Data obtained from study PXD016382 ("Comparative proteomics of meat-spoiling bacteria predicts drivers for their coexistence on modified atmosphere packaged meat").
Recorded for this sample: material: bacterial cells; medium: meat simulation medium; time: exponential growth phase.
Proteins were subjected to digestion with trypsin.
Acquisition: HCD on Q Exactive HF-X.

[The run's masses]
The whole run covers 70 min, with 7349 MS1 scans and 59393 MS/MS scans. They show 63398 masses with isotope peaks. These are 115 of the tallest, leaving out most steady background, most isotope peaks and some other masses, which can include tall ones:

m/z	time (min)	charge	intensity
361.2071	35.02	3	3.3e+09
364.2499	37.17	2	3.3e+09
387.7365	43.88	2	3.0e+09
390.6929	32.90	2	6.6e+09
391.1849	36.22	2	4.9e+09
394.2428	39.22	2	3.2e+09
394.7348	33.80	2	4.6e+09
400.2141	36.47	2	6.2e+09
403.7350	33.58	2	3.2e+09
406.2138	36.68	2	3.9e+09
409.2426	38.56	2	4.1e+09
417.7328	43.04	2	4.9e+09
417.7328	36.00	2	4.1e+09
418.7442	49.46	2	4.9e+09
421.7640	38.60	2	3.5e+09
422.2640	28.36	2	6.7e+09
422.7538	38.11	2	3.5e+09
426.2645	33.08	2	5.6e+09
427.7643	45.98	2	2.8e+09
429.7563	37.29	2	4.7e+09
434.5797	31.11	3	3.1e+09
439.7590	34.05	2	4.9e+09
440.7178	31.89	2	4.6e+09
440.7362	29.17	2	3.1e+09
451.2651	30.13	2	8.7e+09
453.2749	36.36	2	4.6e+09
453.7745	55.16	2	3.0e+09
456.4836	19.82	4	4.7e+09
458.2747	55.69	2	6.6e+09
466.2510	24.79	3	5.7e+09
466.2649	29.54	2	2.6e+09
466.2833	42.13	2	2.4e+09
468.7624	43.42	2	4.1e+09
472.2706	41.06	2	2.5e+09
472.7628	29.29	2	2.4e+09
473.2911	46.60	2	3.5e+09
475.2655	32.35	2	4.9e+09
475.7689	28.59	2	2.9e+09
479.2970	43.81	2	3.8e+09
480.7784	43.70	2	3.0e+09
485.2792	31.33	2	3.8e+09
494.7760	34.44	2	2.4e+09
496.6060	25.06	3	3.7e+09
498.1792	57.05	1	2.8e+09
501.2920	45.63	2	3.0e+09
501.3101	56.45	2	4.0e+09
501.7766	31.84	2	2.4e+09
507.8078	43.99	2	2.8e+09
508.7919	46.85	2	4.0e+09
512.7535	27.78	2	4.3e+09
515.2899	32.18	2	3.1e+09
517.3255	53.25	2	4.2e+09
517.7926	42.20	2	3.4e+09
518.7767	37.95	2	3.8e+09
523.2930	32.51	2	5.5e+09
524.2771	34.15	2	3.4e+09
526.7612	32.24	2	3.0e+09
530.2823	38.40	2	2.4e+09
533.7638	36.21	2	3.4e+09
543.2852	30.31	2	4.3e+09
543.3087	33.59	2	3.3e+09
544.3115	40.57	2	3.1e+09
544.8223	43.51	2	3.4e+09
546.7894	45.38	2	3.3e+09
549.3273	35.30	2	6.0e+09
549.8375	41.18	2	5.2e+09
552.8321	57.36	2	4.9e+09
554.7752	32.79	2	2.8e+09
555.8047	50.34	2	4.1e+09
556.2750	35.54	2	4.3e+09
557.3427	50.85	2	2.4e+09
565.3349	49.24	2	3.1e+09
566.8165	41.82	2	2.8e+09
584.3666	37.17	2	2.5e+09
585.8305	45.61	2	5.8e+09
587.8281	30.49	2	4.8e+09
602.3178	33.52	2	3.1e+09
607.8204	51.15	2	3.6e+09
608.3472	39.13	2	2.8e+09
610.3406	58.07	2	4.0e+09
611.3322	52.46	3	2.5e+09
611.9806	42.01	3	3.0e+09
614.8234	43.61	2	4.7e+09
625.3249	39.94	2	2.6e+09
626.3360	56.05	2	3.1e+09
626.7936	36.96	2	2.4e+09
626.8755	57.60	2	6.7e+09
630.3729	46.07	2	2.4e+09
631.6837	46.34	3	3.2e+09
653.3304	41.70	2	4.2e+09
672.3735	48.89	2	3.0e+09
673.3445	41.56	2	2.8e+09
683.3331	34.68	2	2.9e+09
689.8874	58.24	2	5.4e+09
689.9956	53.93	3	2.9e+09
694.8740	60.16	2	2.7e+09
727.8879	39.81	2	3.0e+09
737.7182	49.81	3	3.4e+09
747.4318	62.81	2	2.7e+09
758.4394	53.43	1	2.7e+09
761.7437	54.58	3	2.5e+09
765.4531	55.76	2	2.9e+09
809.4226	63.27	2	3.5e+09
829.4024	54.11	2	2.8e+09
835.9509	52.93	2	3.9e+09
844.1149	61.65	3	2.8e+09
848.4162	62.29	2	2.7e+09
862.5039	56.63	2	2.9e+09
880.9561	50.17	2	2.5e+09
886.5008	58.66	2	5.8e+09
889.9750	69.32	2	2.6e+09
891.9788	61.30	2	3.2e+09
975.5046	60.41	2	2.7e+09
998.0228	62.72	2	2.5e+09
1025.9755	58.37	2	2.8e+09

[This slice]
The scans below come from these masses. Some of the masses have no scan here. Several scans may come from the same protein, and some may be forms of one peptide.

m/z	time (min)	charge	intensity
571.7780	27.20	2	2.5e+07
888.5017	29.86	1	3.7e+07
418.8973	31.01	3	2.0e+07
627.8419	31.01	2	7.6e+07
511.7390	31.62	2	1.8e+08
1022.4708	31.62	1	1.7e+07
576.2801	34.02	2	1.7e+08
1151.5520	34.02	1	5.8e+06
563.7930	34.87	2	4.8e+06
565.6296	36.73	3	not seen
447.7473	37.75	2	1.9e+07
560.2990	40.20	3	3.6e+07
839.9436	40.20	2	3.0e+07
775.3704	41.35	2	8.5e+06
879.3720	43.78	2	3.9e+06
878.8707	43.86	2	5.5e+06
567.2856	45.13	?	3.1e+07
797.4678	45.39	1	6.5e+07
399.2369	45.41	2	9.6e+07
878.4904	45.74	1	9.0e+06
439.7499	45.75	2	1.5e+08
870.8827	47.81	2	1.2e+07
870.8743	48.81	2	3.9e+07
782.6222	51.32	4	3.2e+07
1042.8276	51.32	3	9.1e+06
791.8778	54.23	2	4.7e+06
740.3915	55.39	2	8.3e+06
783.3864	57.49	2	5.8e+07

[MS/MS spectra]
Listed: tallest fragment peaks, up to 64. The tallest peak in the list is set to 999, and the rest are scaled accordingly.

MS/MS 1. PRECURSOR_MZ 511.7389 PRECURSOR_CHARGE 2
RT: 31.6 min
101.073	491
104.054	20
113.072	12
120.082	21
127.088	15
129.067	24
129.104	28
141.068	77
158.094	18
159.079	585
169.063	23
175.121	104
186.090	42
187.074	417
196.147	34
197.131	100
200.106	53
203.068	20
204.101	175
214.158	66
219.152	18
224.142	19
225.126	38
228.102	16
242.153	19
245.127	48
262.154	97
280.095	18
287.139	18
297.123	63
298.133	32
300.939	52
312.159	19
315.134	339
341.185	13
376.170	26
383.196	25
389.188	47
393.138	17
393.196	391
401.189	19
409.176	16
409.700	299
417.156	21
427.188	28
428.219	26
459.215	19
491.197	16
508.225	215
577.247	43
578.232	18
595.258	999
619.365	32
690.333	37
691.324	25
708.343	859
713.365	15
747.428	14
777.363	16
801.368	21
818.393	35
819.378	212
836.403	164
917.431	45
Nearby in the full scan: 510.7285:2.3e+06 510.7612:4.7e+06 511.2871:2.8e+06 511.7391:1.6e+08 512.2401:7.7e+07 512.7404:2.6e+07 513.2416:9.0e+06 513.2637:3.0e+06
Ions assigned:
y1: 175.121
y2: 262.154
y3: 393.196
y4: 508.225
y5: 595.258
y5^2: 298.133
y6: 708.343
y7: 836.403
b2: 187.074
b3: 315.134
b4: 428.219
y1-17: 158.094
y2-17: 245.127
y3-17: 376.170
y4-17: 491.197
y5-18: 577.247
y5-17: 578.232
y6-18: 690.333
y7-18: 818.393
y7-17: 819.378
y7-18^2: 409.700
b2-18: 169.063
b3-18: 297.123
a2: 159.079
a3: 287.139
AQ internal: 200.106
SD internal: 203.068
QL-28 internal: 214.158
QL internal: 242.153
imm Q: 101.073
imm M: 104.054
Top hit: DAQLSDMSR (high, 99%)
Source protein: dextransucrase (KIJ07_01180, A0ABS7V231)

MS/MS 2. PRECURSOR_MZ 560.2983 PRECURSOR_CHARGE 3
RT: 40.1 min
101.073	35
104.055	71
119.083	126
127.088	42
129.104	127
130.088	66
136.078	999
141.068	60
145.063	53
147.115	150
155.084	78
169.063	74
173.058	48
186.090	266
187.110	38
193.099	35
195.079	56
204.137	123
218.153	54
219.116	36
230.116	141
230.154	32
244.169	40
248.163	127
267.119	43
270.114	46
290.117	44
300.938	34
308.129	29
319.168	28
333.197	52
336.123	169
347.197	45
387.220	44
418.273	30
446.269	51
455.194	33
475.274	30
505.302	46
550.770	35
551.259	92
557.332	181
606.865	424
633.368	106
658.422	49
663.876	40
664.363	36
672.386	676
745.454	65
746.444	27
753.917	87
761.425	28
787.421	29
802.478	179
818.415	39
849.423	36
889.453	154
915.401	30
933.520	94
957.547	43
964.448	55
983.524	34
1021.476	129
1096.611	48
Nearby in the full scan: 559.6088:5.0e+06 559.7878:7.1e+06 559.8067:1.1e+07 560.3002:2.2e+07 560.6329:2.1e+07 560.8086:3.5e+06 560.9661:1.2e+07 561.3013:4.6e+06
Ions assigned:
y1: 147.115
y2: 248.163
y4: 418.273
y5: 505.302
y7: 633.368
y8: 761.425
y10: 957.547
y11^2: 557.332
y12^2: 606.865
y13^2: 672.386
y14^2: 753.917
b2: 173.058
b3: 336.123
y1-18: 129.104
y1-17: 130.088
y2-18: 230.154
y13-17^2: 663.876
a2: 145.063
a3: 308.129
MVR internal: 387.220
imm Q: 101.073
imm M: 104.055
imm Y: 136.078
Top hit: DGYMVRPVQGASGLTK (high, 99%)
Source protein: dextransucrase (KIJ07_01180, A0ABS7V231)
Probable co-eluting peptide: ANMGSVIVEAK [z=2] - b2 186.090, y2 218.153, y3 347.197, y4 446.269, y6 658.422, y7 745.454, y8 802.478, y9 933.520

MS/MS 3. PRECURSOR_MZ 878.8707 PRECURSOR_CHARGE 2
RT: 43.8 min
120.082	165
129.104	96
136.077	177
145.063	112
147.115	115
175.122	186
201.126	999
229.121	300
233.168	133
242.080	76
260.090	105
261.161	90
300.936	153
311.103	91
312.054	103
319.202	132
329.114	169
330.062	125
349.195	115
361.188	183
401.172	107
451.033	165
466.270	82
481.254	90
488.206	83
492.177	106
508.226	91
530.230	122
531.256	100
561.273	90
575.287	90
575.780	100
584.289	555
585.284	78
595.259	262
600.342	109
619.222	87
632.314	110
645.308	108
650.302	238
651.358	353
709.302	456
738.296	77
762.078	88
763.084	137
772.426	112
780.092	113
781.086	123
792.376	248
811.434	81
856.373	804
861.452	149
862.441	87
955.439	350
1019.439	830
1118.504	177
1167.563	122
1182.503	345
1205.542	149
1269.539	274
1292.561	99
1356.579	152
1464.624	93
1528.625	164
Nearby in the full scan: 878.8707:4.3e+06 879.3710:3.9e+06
Ions assigned:
y1: 175.122
y3: 361.188
y4: 508.226
y5: 595.259
y6: 709.302
y7: 856.373
y8: 1019.439
y9: 1182.503
y10: 1269.539
y11: 1356.579
y13: 1528.625
b2: 229.121
b4: 401.172
b5: 488.206
y5-64: 531.256
y6-64: 645.308
y7-64: 792.376
y8-64: 955.439
y9-64: 1118.504
y10-64: 1205.542
y13-64: 1464.624
a2: 201.126
GS internal: 145.063
N[Deamidated]GS-18 internal: 242.080
N[Deamidated]GS internal: 260.090
imm F: 120.082
imm Y: 136.077
Top hit: DLN[Deamidated]GSSYYFNSM[Oxidation]GER (high, 98%)
Source protein: dextransucrase (KIJ07_01180, A0ABS7V231)

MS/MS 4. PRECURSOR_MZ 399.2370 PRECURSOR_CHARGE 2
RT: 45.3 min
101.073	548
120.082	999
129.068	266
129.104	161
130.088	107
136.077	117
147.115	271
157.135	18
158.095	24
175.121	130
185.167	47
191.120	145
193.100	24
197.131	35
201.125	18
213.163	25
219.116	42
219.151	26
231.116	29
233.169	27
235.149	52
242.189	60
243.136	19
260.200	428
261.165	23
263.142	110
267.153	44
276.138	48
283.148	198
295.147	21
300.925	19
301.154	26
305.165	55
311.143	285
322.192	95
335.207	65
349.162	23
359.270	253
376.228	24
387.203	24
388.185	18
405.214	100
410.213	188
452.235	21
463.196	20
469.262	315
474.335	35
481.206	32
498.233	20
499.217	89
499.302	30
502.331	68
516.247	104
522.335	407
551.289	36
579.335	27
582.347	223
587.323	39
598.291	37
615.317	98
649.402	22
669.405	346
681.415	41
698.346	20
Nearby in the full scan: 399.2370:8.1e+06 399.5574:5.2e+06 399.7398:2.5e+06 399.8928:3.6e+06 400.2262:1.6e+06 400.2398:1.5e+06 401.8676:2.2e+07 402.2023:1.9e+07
Ions assigned:
y1: 147.115
y2: 260.200
y3: 359.270
y4: 522.335
y5: 669.405
y5^2: 335.207
b2: 129.068
b3: 276.138
y1-18: 129.104
y1-17: 130.088
y2-18: 242.189
a2: 101.073
VL-28 internal: 185.167
AF-28 internal: 191.120
VL internal: 213.163
AF internal: 219.116
YV-28 internal: 235.149
YV internal: 263.142
FY-28 internal: 283.148
FY internal: 311.143
YVL internal: 376.228
FYV internal: 410.213
imm F: 120.082
imm Y: 136.077
Top hit: GAFYVLK (high, 99%)
Source protein: dextransucrase (KIJ07_01180, A0ABS7V231)
Probable co-eluting peptide: KGDSQVLFFR [z=3] - y1 175.121, b3 301.154, y2 322.192, b4 388.185, y3 469.262, b5 516.247, y4 582.347, b6 615.317, y5 681.415

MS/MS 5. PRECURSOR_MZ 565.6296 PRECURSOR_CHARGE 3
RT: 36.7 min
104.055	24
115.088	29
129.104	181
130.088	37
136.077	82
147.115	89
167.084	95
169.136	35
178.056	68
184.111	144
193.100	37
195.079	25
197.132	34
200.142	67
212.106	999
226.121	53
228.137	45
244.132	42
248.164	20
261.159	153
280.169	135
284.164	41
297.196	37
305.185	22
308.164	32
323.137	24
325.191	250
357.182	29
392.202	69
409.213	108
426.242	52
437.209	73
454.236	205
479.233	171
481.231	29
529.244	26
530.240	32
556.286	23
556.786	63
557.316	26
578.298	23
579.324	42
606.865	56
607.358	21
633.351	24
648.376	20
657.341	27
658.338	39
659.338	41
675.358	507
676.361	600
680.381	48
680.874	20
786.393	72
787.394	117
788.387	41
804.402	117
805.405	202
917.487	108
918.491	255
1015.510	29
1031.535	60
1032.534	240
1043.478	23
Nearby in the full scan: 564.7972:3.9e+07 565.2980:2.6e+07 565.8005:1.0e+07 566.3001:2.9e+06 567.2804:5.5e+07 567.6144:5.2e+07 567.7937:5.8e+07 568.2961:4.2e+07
Relative to scan 2, the neutral mass is about 15.99 Da heavier. Shared peaks include scan 2's y1, y2 and y12^2. Moved by the same mass, divided by the ion's charge: scan 2's y13^2 to 680.381.
Ions assigned:
y1: 147.115
y2: 248.164
y12^2: 606.865
y13^2: 680.381
y1-18: 129.104
y1-17: 130.088
imm M: 104.055
imm Y: 136.077
Top hit: DGYM[Oxidation]VRPVQGASGLTK (fairly high, 90%)
Source protein: dextransucrase (KIJ07_01180, A0ABS7V231)

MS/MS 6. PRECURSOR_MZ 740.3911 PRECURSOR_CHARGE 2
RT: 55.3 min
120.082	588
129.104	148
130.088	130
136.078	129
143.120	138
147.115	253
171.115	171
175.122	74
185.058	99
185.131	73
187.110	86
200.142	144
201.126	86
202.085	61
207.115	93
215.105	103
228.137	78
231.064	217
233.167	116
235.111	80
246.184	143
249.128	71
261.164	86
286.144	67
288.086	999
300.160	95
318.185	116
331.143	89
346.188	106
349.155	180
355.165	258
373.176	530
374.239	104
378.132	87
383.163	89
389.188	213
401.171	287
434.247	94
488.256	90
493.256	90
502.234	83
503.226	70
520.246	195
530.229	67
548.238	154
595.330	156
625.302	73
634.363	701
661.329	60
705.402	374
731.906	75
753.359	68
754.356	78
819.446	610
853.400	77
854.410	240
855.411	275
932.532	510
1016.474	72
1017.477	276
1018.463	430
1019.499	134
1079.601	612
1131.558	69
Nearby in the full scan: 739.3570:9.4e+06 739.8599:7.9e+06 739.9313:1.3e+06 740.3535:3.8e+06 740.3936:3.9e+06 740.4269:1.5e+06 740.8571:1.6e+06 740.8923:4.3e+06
Ions assigned:
y1: 147.115
y2: 246.184
y5: 634.363
y6: 705.402
y7: 819.446
y8: 932.532
y9: 1079.601
b2: 231.064
b3: 288.086
b4: 401.171
b5: 548.238
b6: 661.329
y1-18: 129.104
y1-17: 130.088
b4-18: 383.163
b5-18: 530.229
a4: 373.176
a5: 520.246
GL-28 internal: 143.120
GL internal: 171.115
LN-28 internal: 200.142
LN internal: 228.137
LF-28 internal: 233.167
LF internal: 261.164
DGL internal: 286.144
GLF internal: 318.185
PYQ internal: 389.188
PYQV internal: 488.256
imm F: 120.082
imm Y: 136.078
Top hit: N[Deamidated]DGLFLNAPYQVK (high, 99%)
Source protein: dextransucrase (KIJ07_01180, A0ABS7V231)

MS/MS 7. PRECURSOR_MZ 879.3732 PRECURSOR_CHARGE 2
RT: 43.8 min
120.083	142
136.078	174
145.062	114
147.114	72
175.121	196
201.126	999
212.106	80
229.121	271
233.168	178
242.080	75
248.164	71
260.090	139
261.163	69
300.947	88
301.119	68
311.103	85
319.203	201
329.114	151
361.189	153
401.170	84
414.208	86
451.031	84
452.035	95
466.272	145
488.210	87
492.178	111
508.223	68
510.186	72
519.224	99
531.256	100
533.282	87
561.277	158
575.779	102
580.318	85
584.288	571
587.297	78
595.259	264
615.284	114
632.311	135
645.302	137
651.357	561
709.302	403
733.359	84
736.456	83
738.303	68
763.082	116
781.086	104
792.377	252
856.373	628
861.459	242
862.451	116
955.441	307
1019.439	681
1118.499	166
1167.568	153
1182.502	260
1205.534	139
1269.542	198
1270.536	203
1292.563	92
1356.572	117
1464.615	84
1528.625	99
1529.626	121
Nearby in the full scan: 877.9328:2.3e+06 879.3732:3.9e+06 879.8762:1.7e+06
Ions assigned:
y1: 175.121
y3: 361.189
y4: 508.223
y5: 595.259
y6: 709.302
y7: 856.373
y8: 1019.439
y9: 1182.502
y10: 1269.542
y11: 1356.572
y13: 1528.625
b2: 229.121
b4: 401.170
b5: 488.210
b7: 738.303
y5-64: 531.256
y6-64: 645.302
y7-64: 792.377
y8-64: 955.441
y9-64: 1118.499
y10-64: 1205.534
y13-64: 1464.615
a2: 201.126
GS internal: 145.062
N[Deamidated]GS-18 internal: 242.080
N[Deamidated]GS internal: 260.090
imm F: 120.083
imm Y: 136.078
y10+i: 1270.536
y13+i: 1529.626
Top hit: DLN[Deamidated]GSSYYFNSM[Oxidation]GER picked at isotope +1 (fairly high, 90%)
Source protein: dextransucrase (KIJ07_01180, A0ABS7V231)

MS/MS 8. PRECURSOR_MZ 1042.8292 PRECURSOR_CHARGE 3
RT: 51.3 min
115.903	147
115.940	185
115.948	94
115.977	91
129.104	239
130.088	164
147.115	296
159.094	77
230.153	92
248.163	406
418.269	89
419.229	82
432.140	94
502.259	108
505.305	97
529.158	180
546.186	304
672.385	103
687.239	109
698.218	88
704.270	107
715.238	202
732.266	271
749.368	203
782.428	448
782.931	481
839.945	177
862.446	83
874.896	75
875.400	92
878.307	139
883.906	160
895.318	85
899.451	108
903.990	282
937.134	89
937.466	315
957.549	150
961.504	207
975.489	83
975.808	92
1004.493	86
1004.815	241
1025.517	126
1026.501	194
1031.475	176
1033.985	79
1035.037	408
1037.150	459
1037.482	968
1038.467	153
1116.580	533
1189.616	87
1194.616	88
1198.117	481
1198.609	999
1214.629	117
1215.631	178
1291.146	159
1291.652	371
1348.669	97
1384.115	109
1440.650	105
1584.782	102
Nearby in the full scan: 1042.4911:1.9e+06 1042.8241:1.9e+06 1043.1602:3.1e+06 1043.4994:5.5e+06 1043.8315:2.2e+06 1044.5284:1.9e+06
Relative to scan 2, this peptide measures about 1447.59 Da heavier. Recurring here: that scan's y1, y2, y4, y5, y10 and y13^2.
Ions assigned:
y1: 147.115
y2: 248.163
y4: 418.269
y5: 505.305
y10: 957.549
y13^2: 672.385
y15^2: 782.428
y16^2: 839.945
y17^2: 903.990
y18^2: 961.504
y19^2: 1035.037
y20^2: 1116.580
y21^2: 1198.117
y22^2: 1291.146
y24^3: 937.134
b4: 432.140
b5: 546.186
b6: 732.266
y1-18: 129.104
y1-17: 130.088
y2-18: 230.153
b5-17: 529.158
b6-17: 715.238
b7-17: 878.307
a6: 704.270
precursor-17^3: 1037.150
imm W: 159.094
y15^2+i: 782.931
precursor-17^3+i: 1037.482
y21^2+i: 1198.609
y22^2+i: 1291.652
Top hit: DSDNNWYYFDKDGYMVRPVQGASGLTK (high, 99%)
Source protein: dextransucrase (KIJ07_01180, A0ABS7V231)

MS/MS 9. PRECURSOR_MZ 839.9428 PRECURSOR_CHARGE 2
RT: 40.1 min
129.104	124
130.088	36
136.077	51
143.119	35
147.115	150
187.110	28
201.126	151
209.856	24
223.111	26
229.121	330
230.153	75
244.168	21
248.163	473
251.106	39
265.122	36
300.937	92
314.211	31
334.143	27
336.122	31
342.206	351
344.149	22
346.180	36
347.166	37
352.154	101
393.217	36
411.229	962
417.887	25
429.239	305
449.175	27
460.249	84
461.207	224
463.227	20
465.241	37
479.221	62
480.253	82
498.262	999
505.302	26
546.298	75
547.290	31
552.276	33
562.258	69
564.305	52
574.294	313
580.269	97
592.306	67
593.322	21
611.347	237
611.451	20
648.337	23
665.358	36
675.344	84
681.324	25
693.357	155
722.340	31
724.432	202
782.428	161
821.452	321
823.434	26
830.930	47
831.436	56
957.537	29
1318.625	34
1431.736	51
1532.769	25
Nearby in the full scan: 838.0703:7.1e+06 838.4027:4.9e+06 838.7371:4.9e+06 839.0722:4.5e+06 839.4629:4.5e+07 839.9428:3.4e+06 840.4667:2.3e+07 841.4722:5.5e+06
The same neutral mass as scan 2, in a different charge state and at about the same time. The peaks in common include scan 2's b3, y1, y2, y5 and y10.
Ions assigned:
y1: 147.115
y2: 248.163
y5: 505.302
y10: 957.537
y15^2: 782.428
b3: 336.122
b6: 722.340
b10^2: 552.276
b13: 1318.625
b14: 1431.736
b15: 1532.769
y1-18: 129.104
y1-17: 130.088
y2-18: 230.153
precursor-18^2: 830.930
precursor-17^2: 831.436
imm Y: 136.077
Top hit: DGYMVRPVQGASGLTK (high, 99%)
Source protein: dextransucrase (KIJ07_01180, A0ABS7V231)

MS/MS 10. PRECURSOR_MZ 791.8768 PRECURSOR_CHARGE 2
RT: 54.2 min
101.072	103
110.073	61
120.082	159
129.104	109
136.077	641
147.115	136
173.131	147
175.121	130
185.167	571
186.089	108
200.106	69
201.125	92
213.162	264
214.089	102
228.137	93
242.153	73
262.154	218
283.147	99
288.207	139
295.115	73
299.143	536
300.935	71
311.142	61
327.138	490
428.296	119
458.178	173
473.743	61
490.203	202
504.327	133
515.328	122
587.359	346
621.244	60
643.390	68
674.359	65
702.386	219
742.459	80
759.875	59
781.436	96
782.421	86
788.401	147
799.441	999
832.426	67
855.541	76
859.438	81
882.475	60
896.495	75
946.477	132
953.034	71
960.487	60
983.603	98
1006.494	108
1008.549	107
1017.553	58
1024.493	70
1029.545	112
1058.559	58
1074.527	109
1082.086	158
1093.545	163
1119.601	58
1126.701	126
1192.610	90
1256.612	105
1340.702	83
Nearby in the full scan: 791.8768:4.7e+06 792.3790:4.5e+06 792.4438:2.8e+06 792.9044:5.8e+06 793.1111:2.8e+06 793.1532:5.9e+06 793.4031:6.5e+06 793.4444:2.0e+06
Ions assigned:
y1: 175.121
y2: 288.207
y5: 587.359
y6: 702.386
y7: 799.441
y8: 946.477
y8^2: 473.743
y9: 1093.545
y10: 1256.612
b2: 327.138
b3: 490.203
y7-18: 781.436
y7-17: 782.421
y8-64: 882.475
y9-64: 1029.545
y10-64: 1192.610
a2: 299.143
precursor-64^2: 759.875
YF-28 internal: 283.147
FM[Oxidation] internal: 295.115
YF internal: 311.142
YFM[Oxidation] internal: 458.178
YYFM[Oxidation] internal: 621.244
imm F: 120.082
imm Y: 136.077
Top hit: YYYFM[Oxidation]PN[Deamidated]GIELR (high, 99%)
Source protein: dextransucrase (KIJ07_01180, A0ABS7V231)

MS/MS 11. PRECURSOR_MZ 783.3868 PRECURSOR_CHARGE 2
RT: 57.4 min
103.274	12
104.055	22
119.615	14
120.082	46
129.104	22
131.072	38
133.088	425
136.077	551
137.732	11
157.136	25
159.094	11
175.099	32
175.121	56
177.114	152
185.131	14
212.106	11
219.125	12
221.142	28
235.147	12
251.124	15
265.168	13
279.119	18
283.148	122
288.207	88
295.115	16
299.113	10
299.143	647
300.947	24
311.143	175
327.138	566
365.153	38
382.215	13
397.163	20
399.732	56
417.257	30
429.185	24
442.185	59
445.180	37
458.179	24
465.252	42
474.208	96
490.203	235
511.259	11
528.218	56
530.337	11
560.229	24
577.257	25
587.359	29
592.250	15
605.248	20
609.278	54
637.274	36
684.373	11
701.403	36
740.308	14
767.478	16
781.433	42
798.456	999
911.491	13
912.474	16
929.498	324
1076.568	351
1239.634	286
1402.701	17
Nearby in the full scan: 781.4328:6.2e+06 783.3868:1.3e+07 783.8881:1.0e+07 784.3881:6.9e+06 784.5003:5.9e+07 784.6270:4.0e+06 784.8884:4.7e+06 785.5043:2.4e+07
Against scan 10, the neutral mass is about 16.98 Da lighter. Shared peaks include that scan's b2, b3, y1, y2 and y5. Shifted by that mass, divided by the ion's charge: scan 10's y8 to 929.498, y8^2 to 465.252, y9 to 1076.568, y10 to 1239.634.
Ions assigned:
y1: 175.121
y2: 288.207
y4: 530.337
y5: 587.359
y6: 701.403
y7: 798.456
y7^2: 399.732
y8: 929.498
y8^2: 465.252
y9: 1076.568
y10: 1239.634
y11: 1402.701
b2: 327.138
b3: 490.203
b4: 637.274
y6-17: 684.373
y7-17: 781.433
y8-18: 911.491
y8-17: 912.474
a2: 299.143
a4: 609.278
PN internal: 212.106
FM-28 internal: 251.124
FM internal: 279.119
YF-28 internal: 283.148
YF internal: 311.143
PNGI internal: 382.215
YFM internal: 442.185
YYF internal: 474.208
PNGIE internal: 511.259
YYFM internal: 605.248
imm M: 104.055
imm F: 120.082
imm Y: 136.077
Top hit: YYYFMPNGIELR (high, 99%)
Source protein: dextransucrase (KIJ07_01180, A0ABS7V231)

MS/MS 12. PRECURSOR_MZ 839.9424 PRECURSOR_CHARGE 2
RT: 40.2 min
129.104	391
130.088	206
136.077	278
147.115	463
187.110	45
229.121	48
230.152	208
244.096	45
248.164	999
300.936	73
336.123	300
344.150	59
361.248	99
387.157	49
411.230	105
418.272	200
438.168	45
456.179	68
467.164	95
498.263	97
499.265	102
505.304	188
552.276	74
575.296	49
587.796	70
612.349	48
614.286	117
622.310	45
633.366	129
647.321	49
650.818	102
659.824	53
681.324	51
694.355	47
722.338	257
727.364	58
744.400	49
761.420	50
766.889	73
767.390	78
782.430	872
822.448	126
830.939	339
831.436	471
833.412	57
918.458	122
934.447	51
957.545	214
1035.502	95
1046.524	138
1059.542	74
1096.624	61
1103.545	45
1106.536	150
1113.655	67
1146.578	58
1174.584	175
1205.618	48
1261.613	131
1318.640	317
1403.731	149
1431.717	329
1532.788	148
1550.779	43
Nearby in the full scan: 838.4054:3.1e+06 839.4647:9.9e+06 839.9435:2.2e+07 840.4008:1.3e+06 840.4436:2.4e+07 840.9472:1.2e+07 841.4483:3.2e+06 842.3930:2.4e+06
The same precursor as scan 9 and at about the same time. Shared peaks include scan 9's b13, b14, b15, y1, y2, y5, y10 and y15^2.
Ions assigned:
y1: 147.115
y2: 248.164
y3: 361.248
y4: 418.272
y5: 505.304
y7: 633.366
y8: 761.420
y10: 957.545
y11: 1113.655
y15^2: 782.430
b3: 336.123
b4: 467.164
b6: 722.338
b8: 918.458
b9: 1046.524
b10: 1103.545
b10^2: 552.276
b11: 1174.584
b11^2: 587.796
b12: 1261.613
b13: 1318.640
b13^2: 659.824
b14: 1431.717
b15: 1532.788
b15^2: 766.889
y1-18: 129.104
y1-17: 130.088
y2-18: 230.152
y8-17: 744.400
y11-17: 1096.624
b12-18^2: 622.310
b13-18^2: 650.818
a14: 1403.731
precursor-18^2: 830.939
precursor-17^2: 831.436
imm Y: 136.077
b15^2+i: 767.390
Top hit: DGYMVRPVQGASGLTK (high, 99%)
Source protein: dextransucrase (KIJ07_01180, A0ABS7V231)
Probable co-eluting peptide: ENETVATTWANESAR [z=2] - b2 244.096, y6 647.321, y8 934.447, y9 1035.502, y10 1106.536

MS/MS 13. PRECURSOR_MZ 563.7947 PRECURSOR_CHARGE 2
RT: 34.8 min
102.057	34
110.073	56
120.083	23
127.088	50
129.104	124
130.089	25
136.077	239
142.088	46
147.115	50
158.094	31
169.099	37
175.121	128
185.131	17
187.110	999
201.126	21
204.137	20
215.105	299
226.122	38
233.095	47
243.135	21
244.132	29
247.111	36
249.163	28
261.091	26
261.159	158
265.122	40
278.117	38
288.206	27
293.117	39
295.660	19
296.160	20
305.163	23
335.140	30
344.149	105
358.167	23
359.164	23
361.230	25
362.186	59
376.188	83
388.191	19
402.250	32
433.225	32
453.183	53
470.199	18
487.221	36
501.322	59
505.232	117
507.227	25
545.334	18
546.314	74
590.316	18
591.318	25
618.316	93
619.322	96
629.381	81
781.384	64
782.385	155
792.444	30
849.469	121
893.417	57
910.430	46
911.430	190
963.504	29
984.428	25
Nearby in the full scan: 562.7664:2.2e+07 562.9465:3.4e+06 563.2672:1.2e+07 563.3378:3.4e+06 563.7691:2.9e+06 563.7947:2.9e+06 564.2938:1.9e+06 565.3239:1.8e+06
Ions assigned:
y1: 175.121
y3: 402.250
y4: 501.322
y5: 629.381
y6: 792.444
y7: 849.469
y8: 963.504
b2: 278.117
b3: 335.140
y1-17: 158.094
b2-17: 261.091
imm Y: 136.077
Top hit: YNGYQVQVR (high, 99%)
Source protein: dextransucrase (KIJ07_01180, A0ABS7V231)
Probable co-eluting peptide: DVEYIEDNK [z=2] - y1 147.115, b2 215.105, y2 261.159, b3 344.149, y3 376.188, y4 505.232, y5 618.316, y6 781.384, y7 910.430

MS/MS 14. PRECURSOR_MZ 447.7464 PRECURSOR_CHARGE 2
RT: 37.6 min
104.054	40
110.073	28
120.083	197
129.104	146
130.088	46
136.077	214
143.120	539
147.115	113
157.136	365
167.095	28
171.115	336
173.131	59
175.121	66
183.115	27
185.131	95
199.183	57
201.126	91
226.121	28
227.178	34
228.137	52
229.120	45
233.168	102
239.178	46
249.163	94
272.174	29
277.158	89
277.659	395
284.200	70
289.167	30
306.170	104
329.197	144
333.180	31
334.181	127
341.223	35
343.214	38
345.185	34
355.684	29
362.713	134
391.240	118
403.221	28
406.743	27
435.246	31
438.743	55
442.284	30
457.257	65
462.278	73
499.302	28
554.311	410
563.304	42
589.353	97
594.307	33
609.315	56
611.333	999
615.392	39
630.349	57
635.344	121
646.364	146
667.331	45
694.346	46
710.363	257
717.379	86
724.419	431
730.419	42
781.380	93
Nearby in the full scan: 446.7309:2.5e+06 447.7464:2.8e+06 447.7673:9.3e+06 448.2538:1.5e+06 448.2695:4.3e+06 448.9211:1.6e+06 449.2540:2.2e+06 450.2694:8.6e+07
Ions assigned:
y1: 147.115
y3: 391.240
y4: 462.278
y5: 609.315
y6: 710.363
y6^2: 355.684
b2: 185.131
y1-18: 129.104
y1-17: 130.088
y2-17: 277.158
y6-64: 646.364
y7-18^2: 403.221
a2: 157.136
precursor-18^2: 438.743
imm M: 104.054
imm F: 120.083
Top hit: ALTM[Oxidation]APFK (high, 99%)
Source protein: dextransucrase (KIJ07_01180, A0ABS7V231)

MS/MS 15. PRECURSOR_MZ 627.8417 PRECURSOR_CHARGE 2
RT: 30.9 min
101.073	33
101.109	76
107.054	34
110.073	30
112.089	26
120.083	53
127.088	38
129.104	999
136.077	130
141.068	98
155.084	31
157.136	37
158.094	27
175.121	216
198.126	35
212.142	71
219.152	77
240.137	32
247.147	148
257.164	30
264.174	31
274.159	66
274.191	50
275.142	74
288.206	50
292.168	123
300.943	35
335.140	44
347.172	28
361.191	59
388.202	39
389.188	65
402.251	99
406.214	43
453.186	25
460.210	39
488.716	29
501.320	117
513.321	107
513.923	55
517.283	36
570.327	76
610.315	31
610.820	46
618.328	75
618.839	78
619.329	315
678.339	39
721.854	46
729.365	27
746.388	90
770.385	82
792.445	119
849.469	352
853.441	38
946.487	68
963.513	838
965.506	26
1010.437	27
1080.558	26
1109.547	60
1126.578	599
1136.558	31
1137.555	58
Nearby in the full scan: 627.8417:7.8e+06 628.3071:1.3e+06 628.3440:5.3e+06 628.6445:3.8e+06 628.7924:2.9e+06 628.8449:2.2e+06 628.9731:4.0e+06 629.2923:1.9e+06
Relative to scan 13, this peptide measures about 128.09 Da heavier. Shared peaks include scan 13's y1, y3, y4, y6, y7 and y8. Shifted by that mass: that scan's b2 to 406.214 (b3 here).
Ions assigned:
y1: 175.121
y2: 274.191
y3: 402.251
y4: 501.320
y6: 792.445
y7: 849.469
y8: 963.513
y9: 1126.578
b2: 292.168
b3: 406.214
b9: 1080.558
y1-17: 158.094
y2-17: 257.164
y8-17: 946.487
y9-17: 1109.547
b2-18: 274.159
b2-17: 275.142
b3-18: 388.202
b3-17: 389.188
a1: 101.109
a2: 264.174
precursor-18^2: 618.839
precursor-17^2: 619.329
YNG internal: 335.140
imm Q: 101.073
imm R-17: 112.089
imm Y: 136.077
Top hit: KYNGYQVQVR (high, 99%)
Source protein: dextransucrase (KIJ07_01180, A0ABS7V231)

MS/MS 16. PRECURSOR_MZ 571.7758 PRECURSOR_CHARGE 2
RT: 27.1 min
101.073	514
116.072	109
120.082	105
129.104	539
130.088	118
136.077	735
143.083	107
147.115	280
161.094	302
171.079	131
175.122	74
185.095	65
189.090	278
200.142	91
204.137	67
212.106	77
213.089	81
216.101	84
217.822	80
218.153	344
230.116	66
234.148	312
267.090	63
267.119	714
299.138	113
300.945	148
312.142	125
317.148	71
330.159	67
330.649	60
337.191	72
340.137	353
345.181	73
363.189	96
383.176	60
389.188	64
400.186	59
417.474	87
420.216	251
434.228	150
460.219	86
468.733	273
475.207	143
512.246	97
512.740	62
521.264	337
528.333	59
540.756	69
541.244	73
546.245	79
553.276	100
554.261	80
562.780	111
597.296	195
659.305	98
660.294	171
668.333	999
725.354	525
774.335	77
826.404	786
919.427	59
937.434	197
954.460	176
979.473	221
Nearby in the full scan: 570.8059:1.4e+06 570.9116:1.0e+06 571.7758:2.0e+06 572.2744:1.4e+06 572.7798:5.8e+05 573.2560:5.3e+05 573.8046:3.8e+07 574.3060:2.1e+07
Ions assigned:
y1: 147.115
y2: 218.153
y4: 420.216
y5: 521.264
y6: 668.333
y7: 725.354
y8: 826.404
y9: 954.460
b2: 189.090
b3: 317.148
y1-18: 129.104
y1-17: 130.088
y2-18: 200.142
y9-17: 937.434
y9-18^2: 468.733
y10-18^2: 512.246
y10-17^2: 512.740
b2-18: 171.079
b3-18: 299.138
b4-18: 400.186
a2: 161.094
precursor-18^2: 562.780
QT-18 internal: 212.106
SQ internal: 216.101
QT internal: 230.116
imm Q: 101.073
imm F: 120.082
Top hit: TSQTGFTSDAK (high, 99%)
Source protein: dextransucrase (KIJ07_01180, A0ABS7V231)

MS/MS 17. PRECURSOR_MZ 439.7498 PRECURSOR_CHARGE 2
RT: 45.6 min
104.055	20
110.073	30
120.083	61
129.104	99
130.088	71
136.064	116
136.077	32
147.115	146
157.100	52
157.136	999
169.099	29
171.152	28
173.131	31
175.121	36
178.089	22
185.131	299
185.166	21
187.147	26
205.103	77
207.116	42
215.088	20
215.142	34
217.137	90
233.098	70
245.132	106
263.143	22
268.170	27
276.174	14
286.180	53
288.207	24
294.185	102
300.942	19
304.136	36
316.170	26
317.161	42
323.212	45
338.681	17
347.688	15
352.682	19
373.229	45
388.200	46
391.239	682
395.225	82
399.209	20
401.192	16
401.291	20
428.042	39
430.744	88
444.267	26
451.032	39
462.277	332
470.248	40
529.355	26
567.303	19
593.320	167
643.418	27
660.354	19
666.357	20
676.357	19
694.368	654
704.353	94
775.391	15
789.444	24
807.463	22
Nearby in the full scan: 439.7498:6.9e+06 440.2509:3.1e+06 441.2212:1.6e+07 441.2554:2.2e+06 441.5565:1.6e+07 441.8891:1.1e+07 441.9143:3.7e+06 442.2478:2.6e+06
Relative to scan 14, this peptide measures about 15.99 Da lighter. The peaks in common include scan 14's b2, y1, y3 and y4. Shifted by that mass, divided by the ion's charge: that scan's y5 to 593.320, y6 to 694.368, y6^2 to 347.688.
Ions assigned:
y1: 147.115
y2: 294.185
y3: 391.239
y4: 462.277
y5: 593.320
y6: 694.368
y6^2: 347.688
b2: 185.131
b3: 286.180
y1-18: 129.104
y1-17: 130.088
y2-18: 276.174
y3-18: 373.229
y4-18: 444.267
y6-18: 676.357
y6-18^2: 338.681
y7-18: 789.444
y7-18^2: 395.225
b3-18: 268.170
b4-18: 399.209
b5-18: 470.248
b6-18: 567.303
a2: 157.136
precursor-18^2: 430.744
AP internal: 169.099
LT-28 internal: 187.147
TM-28 internal: 205.103
TM-18 internal: 215.088
LT internal: 215.142
PF-28 internal: 217.137
TM internal: 233.098
PF internal: 245.132
TMA internal: 304.136
APF internal: 316.170
TMAP internal: 401.192
imm M: 104.055
imm F: 120.083
Top hit: ALTMAPFK (high, 99%)
Source protein: dextransucrase (KIJ07_01180, A0ABS7V231)

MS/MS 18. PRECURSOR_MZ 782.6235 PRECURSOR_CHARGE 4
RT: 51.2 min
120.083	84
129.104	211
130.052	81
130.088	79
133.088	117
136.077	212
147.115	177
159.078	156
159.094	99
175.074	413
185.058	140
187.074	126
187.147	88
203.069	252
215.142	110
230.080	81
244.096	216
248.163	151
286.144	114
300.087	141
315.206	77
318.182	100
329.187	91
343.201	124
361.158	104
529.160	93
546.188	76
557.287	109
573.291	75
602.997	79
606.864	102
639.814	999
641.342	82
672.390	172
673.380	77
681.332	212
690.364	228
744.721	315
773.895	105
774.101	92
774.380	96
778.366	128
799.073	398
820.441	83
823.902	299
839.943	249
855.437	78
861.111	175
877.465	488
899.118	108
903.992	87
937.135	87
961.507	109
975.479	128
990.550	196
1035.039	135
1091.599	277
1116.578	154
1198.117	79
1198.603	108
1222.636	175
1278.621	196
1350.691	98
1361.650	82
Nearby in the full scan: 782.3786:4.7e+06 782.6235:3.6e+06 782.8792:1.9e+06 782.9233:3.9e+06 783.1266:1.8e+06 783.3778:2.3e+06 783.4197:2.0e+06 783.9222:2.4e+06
Ions assigned:
y1: 147.115
y2: 248.163
y12^2: 606.864
y13^2: 672.390
y16^2: 839.943
y17^2: 903.992
y17^3: 602.997
y18^2: 961.507
y18^3: 641.342
y19^2: 1035.039
y19^3: 690.364
y20^2: 1116.578
y20^3: 744.721
y21^2: 1198.117
y21^3: 799.073
y22^3: 861.111
y23^3: 899.118
y24^3: 937.135
y25^3: 975.479
b2: 203.069
b5: 546.188
y1-18: 129.104
y1-17: 130.088
b2-18: 185.058
b3-18: 300.087
b5-17: 529.160
a2: 175.074
AS internal: 159.078
LT-28 internal: 187.147
LT internal: 215.142
DN internal: 230.080
ASGL internal: 329.187
imm F: 120.083
imm Y: 136.077
imm W: 159.094
Top hit: DSDNNWYYFDKDGYMVRPVQGASGLTK picked at isotope +1 (high, 99%)
Source protein: dextransucrase (KIJ07_01180, A0ABS7V231)

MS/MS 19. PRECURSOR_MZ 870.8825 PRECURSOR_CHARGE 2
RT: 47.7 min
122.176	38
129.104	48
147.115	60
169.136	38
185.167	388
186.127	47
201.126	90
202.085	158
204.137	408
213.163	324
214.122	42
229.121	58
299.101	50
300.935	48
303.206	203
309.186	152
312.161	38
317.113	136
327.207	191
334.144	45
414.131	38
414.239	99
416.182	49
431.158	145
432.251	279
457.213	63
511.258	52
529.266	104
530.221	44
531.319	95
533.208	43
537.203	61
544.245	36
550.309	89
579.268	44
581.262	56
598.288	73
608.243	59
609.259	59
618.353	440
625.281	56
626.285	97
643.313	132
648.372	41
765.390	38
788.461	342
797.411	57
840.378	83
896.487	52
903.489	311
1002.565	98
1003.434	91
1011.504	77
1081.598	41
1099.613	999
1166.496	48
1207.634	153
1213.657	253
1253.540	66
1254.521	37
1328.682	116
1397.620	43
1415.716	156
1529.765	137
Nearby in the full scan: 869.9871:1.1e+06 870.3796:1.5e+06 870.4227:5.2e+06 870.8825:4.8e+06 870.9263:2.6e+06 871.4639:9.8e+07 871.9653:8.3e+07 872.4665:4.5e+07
Ions assigned:
y5: 579.268
y7: 840.378
y8: 1003.434
y9: 1166.496
y10: 1253.540
b2: 229.121
a2: 201.126
Top hit: DLNGSSYYFNSMGER picked at isotope +1 (medium, 70%); alternatively DLN[Deamidated]GSSYYFNSMGER (very low, 10%)
Source protein: dextransucrase (KIJ07_01180, A0ABS7V231), if the peptide is right

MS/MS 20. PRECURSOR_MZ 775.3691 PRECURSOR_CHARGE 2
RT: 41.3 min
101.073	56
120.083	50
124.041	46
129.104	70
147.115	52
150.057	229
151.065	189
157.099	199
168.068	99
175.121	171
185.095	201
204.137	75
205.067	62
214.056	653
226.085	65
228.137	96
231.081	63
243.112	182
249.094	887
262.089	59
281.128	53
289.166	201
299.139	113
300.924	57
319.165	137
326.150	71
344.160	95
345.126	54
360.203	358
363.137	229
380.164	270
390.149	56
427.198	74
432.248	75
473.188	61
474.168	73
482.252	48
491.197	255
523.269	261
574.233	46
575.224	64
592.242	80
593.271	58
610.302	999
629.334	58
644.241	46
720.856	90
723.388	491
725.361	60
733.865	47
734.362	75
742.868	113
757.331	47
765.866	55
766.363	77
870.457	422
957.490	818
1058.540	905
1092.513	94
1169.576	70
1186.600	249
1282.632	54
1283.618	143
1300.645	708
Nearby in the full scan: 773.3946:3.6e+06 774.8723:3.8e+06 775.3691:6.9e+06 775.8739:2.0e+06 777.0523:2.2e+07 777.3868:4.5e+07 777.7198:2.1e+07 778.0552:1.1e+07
Ions assigned:
y1: 175.121
y2: 289.166
y3: 360.203
y4: 523.269
y5: 610.302
y6: 723.388
y7: 870.457
y8: 957.490
y9: 1058.540
y10: 1186.600
y11: 1300.645
b2: 249.094
b3: 363.137
b4: 491.197
b5: 592.242
y5-17: 593.271
y10-17: 1169.576
y11-18: 1282.632
y11-17: 1283.618
b2-64: 185.095
b2-18: 231.081
b3-64: 299.139
b3-18: 345.126
b4-64: 427.198
b4-18: 473.188
b4-17: 474.168
b5-18: 574.233
b5-17: 575.224
precursor-64^2: 742.868
precursor-18^2: 765.866
NQ internal: 243.112
M[Oxidation]N internal: 262.089
NQT-18 internal: 326.150
NQT internal: 344.160
M[Oxidation]NQ internal: 390.149
imm Q: 101.073
imm F: 120.083
precursor-18^2+i: 766.363
Top hit: TM[Oxidation]NQTSFISYANR picked at isotope +1 (high, 99%)
Source protein: dextransucrase (KIJ07_01180, A0ABS7V231)

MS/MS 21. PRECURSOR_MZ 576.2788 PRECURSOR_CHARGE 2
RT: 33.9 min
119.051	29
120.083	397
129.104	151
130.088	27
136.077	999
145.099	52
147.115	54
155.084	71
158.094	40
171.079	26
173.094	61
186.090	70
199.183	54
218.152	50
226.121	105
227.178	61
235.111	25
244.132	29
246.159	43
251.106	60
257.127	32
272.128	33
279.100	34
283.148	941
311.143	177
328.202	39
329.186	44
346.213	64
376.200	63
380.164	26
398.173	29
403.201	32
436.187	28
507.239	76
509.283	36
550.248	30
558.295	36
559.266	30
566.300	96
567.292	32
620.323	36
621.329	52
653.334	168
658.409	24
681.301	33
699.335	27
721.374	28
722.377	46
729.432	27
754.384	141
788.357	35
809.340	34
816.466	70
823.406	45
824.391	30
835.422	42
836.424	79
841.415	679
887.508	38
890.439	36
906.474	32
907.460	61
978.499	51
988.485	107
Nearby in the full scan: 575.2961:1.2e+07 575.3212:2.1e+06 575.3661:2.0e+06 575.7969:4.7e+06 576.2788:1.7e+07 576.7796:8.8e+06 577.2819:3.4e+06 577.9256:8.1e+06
Ions assigned:
y1: 147.115
y2: 218.152
y3: 346.213
y4: 509.283
y5: 566.300
y6: 653.334
y7: 754.384
y8: 841.415
y9: 988.485
b2: 311.143
b3: 398.173
y1-18: 129.104
y1-17: 130.088
y3-18: 328.202
y3-17: 329.186
y8-18: 823.406
y8-17: 824.391
b3-18: 380.164
a2: 283.148
FS internal: 235.111
SGYQ internal: 436.187
imm F: 120.083
imm Y: 136.077
Top hit: YFSTSGYQAK (high, 99%)
Source protein: dextransucrase (KIJ07_01180, A0ABS7V231)
Probable co-eluting peptide: ATAANTLMGSGR [z=2] - b2 173.094, b3 244.132, y4 376.200, y5 507.239, y6 620.323, y7 721.374, y8 835.422

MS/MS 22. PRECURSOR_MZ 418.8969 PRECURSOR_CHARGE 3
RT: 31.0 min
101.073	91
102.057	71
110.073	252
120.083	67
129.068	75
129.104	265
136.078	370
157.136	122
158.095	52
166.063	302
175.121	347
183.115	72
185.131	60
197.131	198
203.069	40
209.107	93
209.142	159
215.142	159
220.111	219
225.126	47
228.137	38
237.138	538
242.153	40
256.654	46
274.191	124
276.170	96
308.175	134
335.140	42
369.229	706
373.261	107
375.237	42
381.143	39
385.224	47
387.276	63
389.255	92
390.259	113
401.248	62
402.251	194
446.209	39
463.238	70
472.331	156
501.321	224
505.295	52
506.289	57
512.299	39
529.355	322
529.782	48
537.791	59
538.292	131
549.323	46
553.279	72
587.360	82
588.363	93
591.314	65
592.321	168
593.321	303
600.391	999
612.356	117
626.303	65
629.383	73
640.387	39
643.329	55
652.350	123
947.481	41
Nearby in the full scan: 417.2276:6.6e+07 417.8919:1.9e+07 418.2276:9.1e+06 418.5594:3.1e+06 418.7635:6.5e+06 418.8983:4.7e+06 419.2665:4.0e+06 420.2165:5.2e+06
Same neutral mass as scan 15, in a different charge state and at about the same time. Shared peaks include scan 15's y1, y2, y3 and y4.
Ions assigned:
y1: 175.121
y2: 274.191
y3: 402.251
y4: 501.321
y5: 629.383
b4: 463.238
b5: 626.303
y1-17: 158.095
y3-17: 385.224
y5-17: 612.356
b4-17: 446.209
imm Q: 101.073
imm Y: 136.078
Top hit: KYNGYQVQVR (high, 99%)
Source protein: dextransucrase (KIJ07_01180, A0ABS7V231)

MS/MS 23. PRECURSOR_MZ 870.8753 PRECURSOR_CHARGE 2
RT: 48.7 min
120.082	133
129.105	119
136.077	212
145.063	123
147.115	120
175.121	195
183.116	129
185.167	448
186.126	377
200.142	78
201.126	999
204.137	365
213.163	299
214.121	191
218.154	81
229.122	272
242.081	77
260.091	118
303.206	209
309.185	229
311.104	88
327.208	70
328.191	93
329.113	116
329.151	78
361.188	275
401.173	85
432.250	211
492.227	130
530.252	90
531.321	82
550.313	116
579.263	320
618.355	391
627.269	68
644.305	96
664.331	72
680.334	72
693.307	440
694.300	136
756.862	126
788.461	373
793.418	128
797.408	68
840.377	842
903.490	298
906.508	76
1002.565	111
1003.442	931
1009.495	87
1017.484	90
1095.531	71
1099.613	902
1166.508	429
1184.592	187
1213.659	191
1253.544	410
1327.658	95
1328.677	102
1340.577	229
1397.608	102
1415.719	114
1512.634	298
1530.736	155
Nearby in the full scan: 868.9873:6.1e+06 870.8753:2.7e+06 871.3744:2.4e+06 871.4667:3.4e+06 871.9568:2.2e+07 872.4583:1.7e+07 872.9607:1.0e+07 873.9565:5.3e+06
Compared with scan 3, this peptide measures about 15.99 Da lighter. The peaks in common include that scan's b2, b4, y1 and y3. Moved by the same mass: scan 3's y4 to 492.227, y5 to 579.263, y6 to 693.307, y7 to 840.377, y8 to 1003.442.
Ions assigned:
y1: 175.121
y3: 361.188
y4: 492.227
y5: 579.263
y6: 693.307
y7: 840.377
y8: 1003.442
y9: 1166.508
y10: 1253.544
y10^2: 627.269
y11: 1340.577
y12: 1397.608
y13: 1512.634
b2: 229.122
b4: 401.173
a2: 201.126
GS internal: 145.063
N[Deamidated]GS-18 internal: 242.081
N[Deamidated]GS internal: 260.091
imm F: 120.082
imm Y: 136.077
Top hit: DLN[Deamidated]GSSYYFNSMGER (high, 99%)
Source protein: dextransucrase (KIJ07_01180, A0ABS7V231)

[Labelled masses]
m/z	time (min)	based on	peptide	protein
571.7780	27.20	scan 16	TSQTGFTSDAK	dextransucrase (A0ABS7V231)
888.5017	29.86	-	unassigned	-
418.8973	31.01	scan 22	KYNGYQVQVR	dextransucrase (A0ABS7V231)
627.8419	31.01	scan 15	KYNGYQVQVR	dextransucrase (A0ABS7V231)
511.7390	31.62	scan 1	DAQLSDMSR	dextransucrase (A0ABS7V231)
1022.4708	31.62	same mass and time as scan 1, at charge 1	DAQLSDMSR	dextransucrase (A0ABS7V231)
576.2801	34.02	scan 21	YFSTSGYQAK	dextransucrase (A0ABS7V231)
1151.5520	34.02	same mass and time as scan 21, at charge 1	YFSTSGYQAK	dextransucrase (A0ABS7V231)
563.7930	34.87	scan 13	YNGYQVQVR	dextransucrase (A0ABS7V231)
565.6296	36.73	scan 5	DGYM[Oxidation]VRPVQGASGLTK	dextransucrase (A0ABS7V231)
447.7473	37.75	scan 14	ALTM[Oxidation]APFK	dextransucrase (A0ABS7V231)
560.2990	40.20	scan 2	DGYMVRPVQGASGLTK	dextransucrase (A0ABS7V231)
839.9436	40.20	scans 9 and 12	DGYMVRPVQGASGLTK	dextransucrase (A0ABS7V231)
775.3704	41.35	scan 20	TM[Oxidation]NQTSFISYANR picked at isotope +1	dextransucrase (A0ABS7V231)
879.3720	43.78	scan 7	DLN[Deamidated]GSSYYFNSM[Oxidation]GER picked at isotope +1	dextransucrase (A0ABS7V231)
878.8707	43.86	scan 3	DLN[Deamidated]GSSYYFNSM[Oxidation]GER	dextransucrase (A0ABS7V231)
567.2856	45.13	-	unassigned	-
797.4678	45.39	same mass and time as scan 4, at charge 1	GAFYVLK	dextransucrase (A0ABS7V231)
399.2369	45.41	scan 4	GAFYVLK	dextransucrase (A0ABS7V231)
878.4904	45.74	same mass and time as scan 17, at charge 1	ALTMAPFK	dextransucrase (A0ABS7V231)
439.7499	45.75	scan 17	ALTMAPFK	dextransucrase (A0ABS7V231)
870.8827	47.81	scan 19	DLNGSSYYFNSMGER picked at isotope +1 (uncertain)	dextransucrase (A0ABS7V231), if the peptide is right
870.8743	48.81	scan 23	DLN[Deamidated]GSSYYFNSMGER	dextransucrase (A0ABS7V231)
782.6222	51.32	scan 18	DSDNNWYYFDKDGYMVRPVQGASGLTK picked at isotope +1	dextransucrase (A0ABS7V231)
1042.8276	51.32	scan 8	DSDNNWYYFDKDGYMVRPVQGASGLTK	dextransucrase (A0ABS7V231)
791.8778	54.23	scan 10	YYYFM[Oxidation]PN[Deamidated]GIELR	dextransucrase (A0ABS7V231)
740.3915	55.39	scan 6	N[Deamidated]DGLFLNAPYQVK	dextransucrase (A0ABS7V231)
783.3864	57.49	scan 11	YYYFMPNGIELR	dextransucrase (A0ABS7V231)

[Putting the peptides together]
- Scans 1, 2, 3, 4, 5, 6, 7, 8, 9, 10, 11, 12, 13, 14, 15, 16, 17, 18, 20, 21, 22 and 23: 13 peptides of dextransucrase (KIJ07_01180, A0ABS7V231). These scans cover residues 1096-1102, 1128-1138, 1142-1151, 1157-1183, 1200-1211, 1217-1231, 1336-1367 and 1394-1414 of its 1870 residues. Scan 19 may belong here too.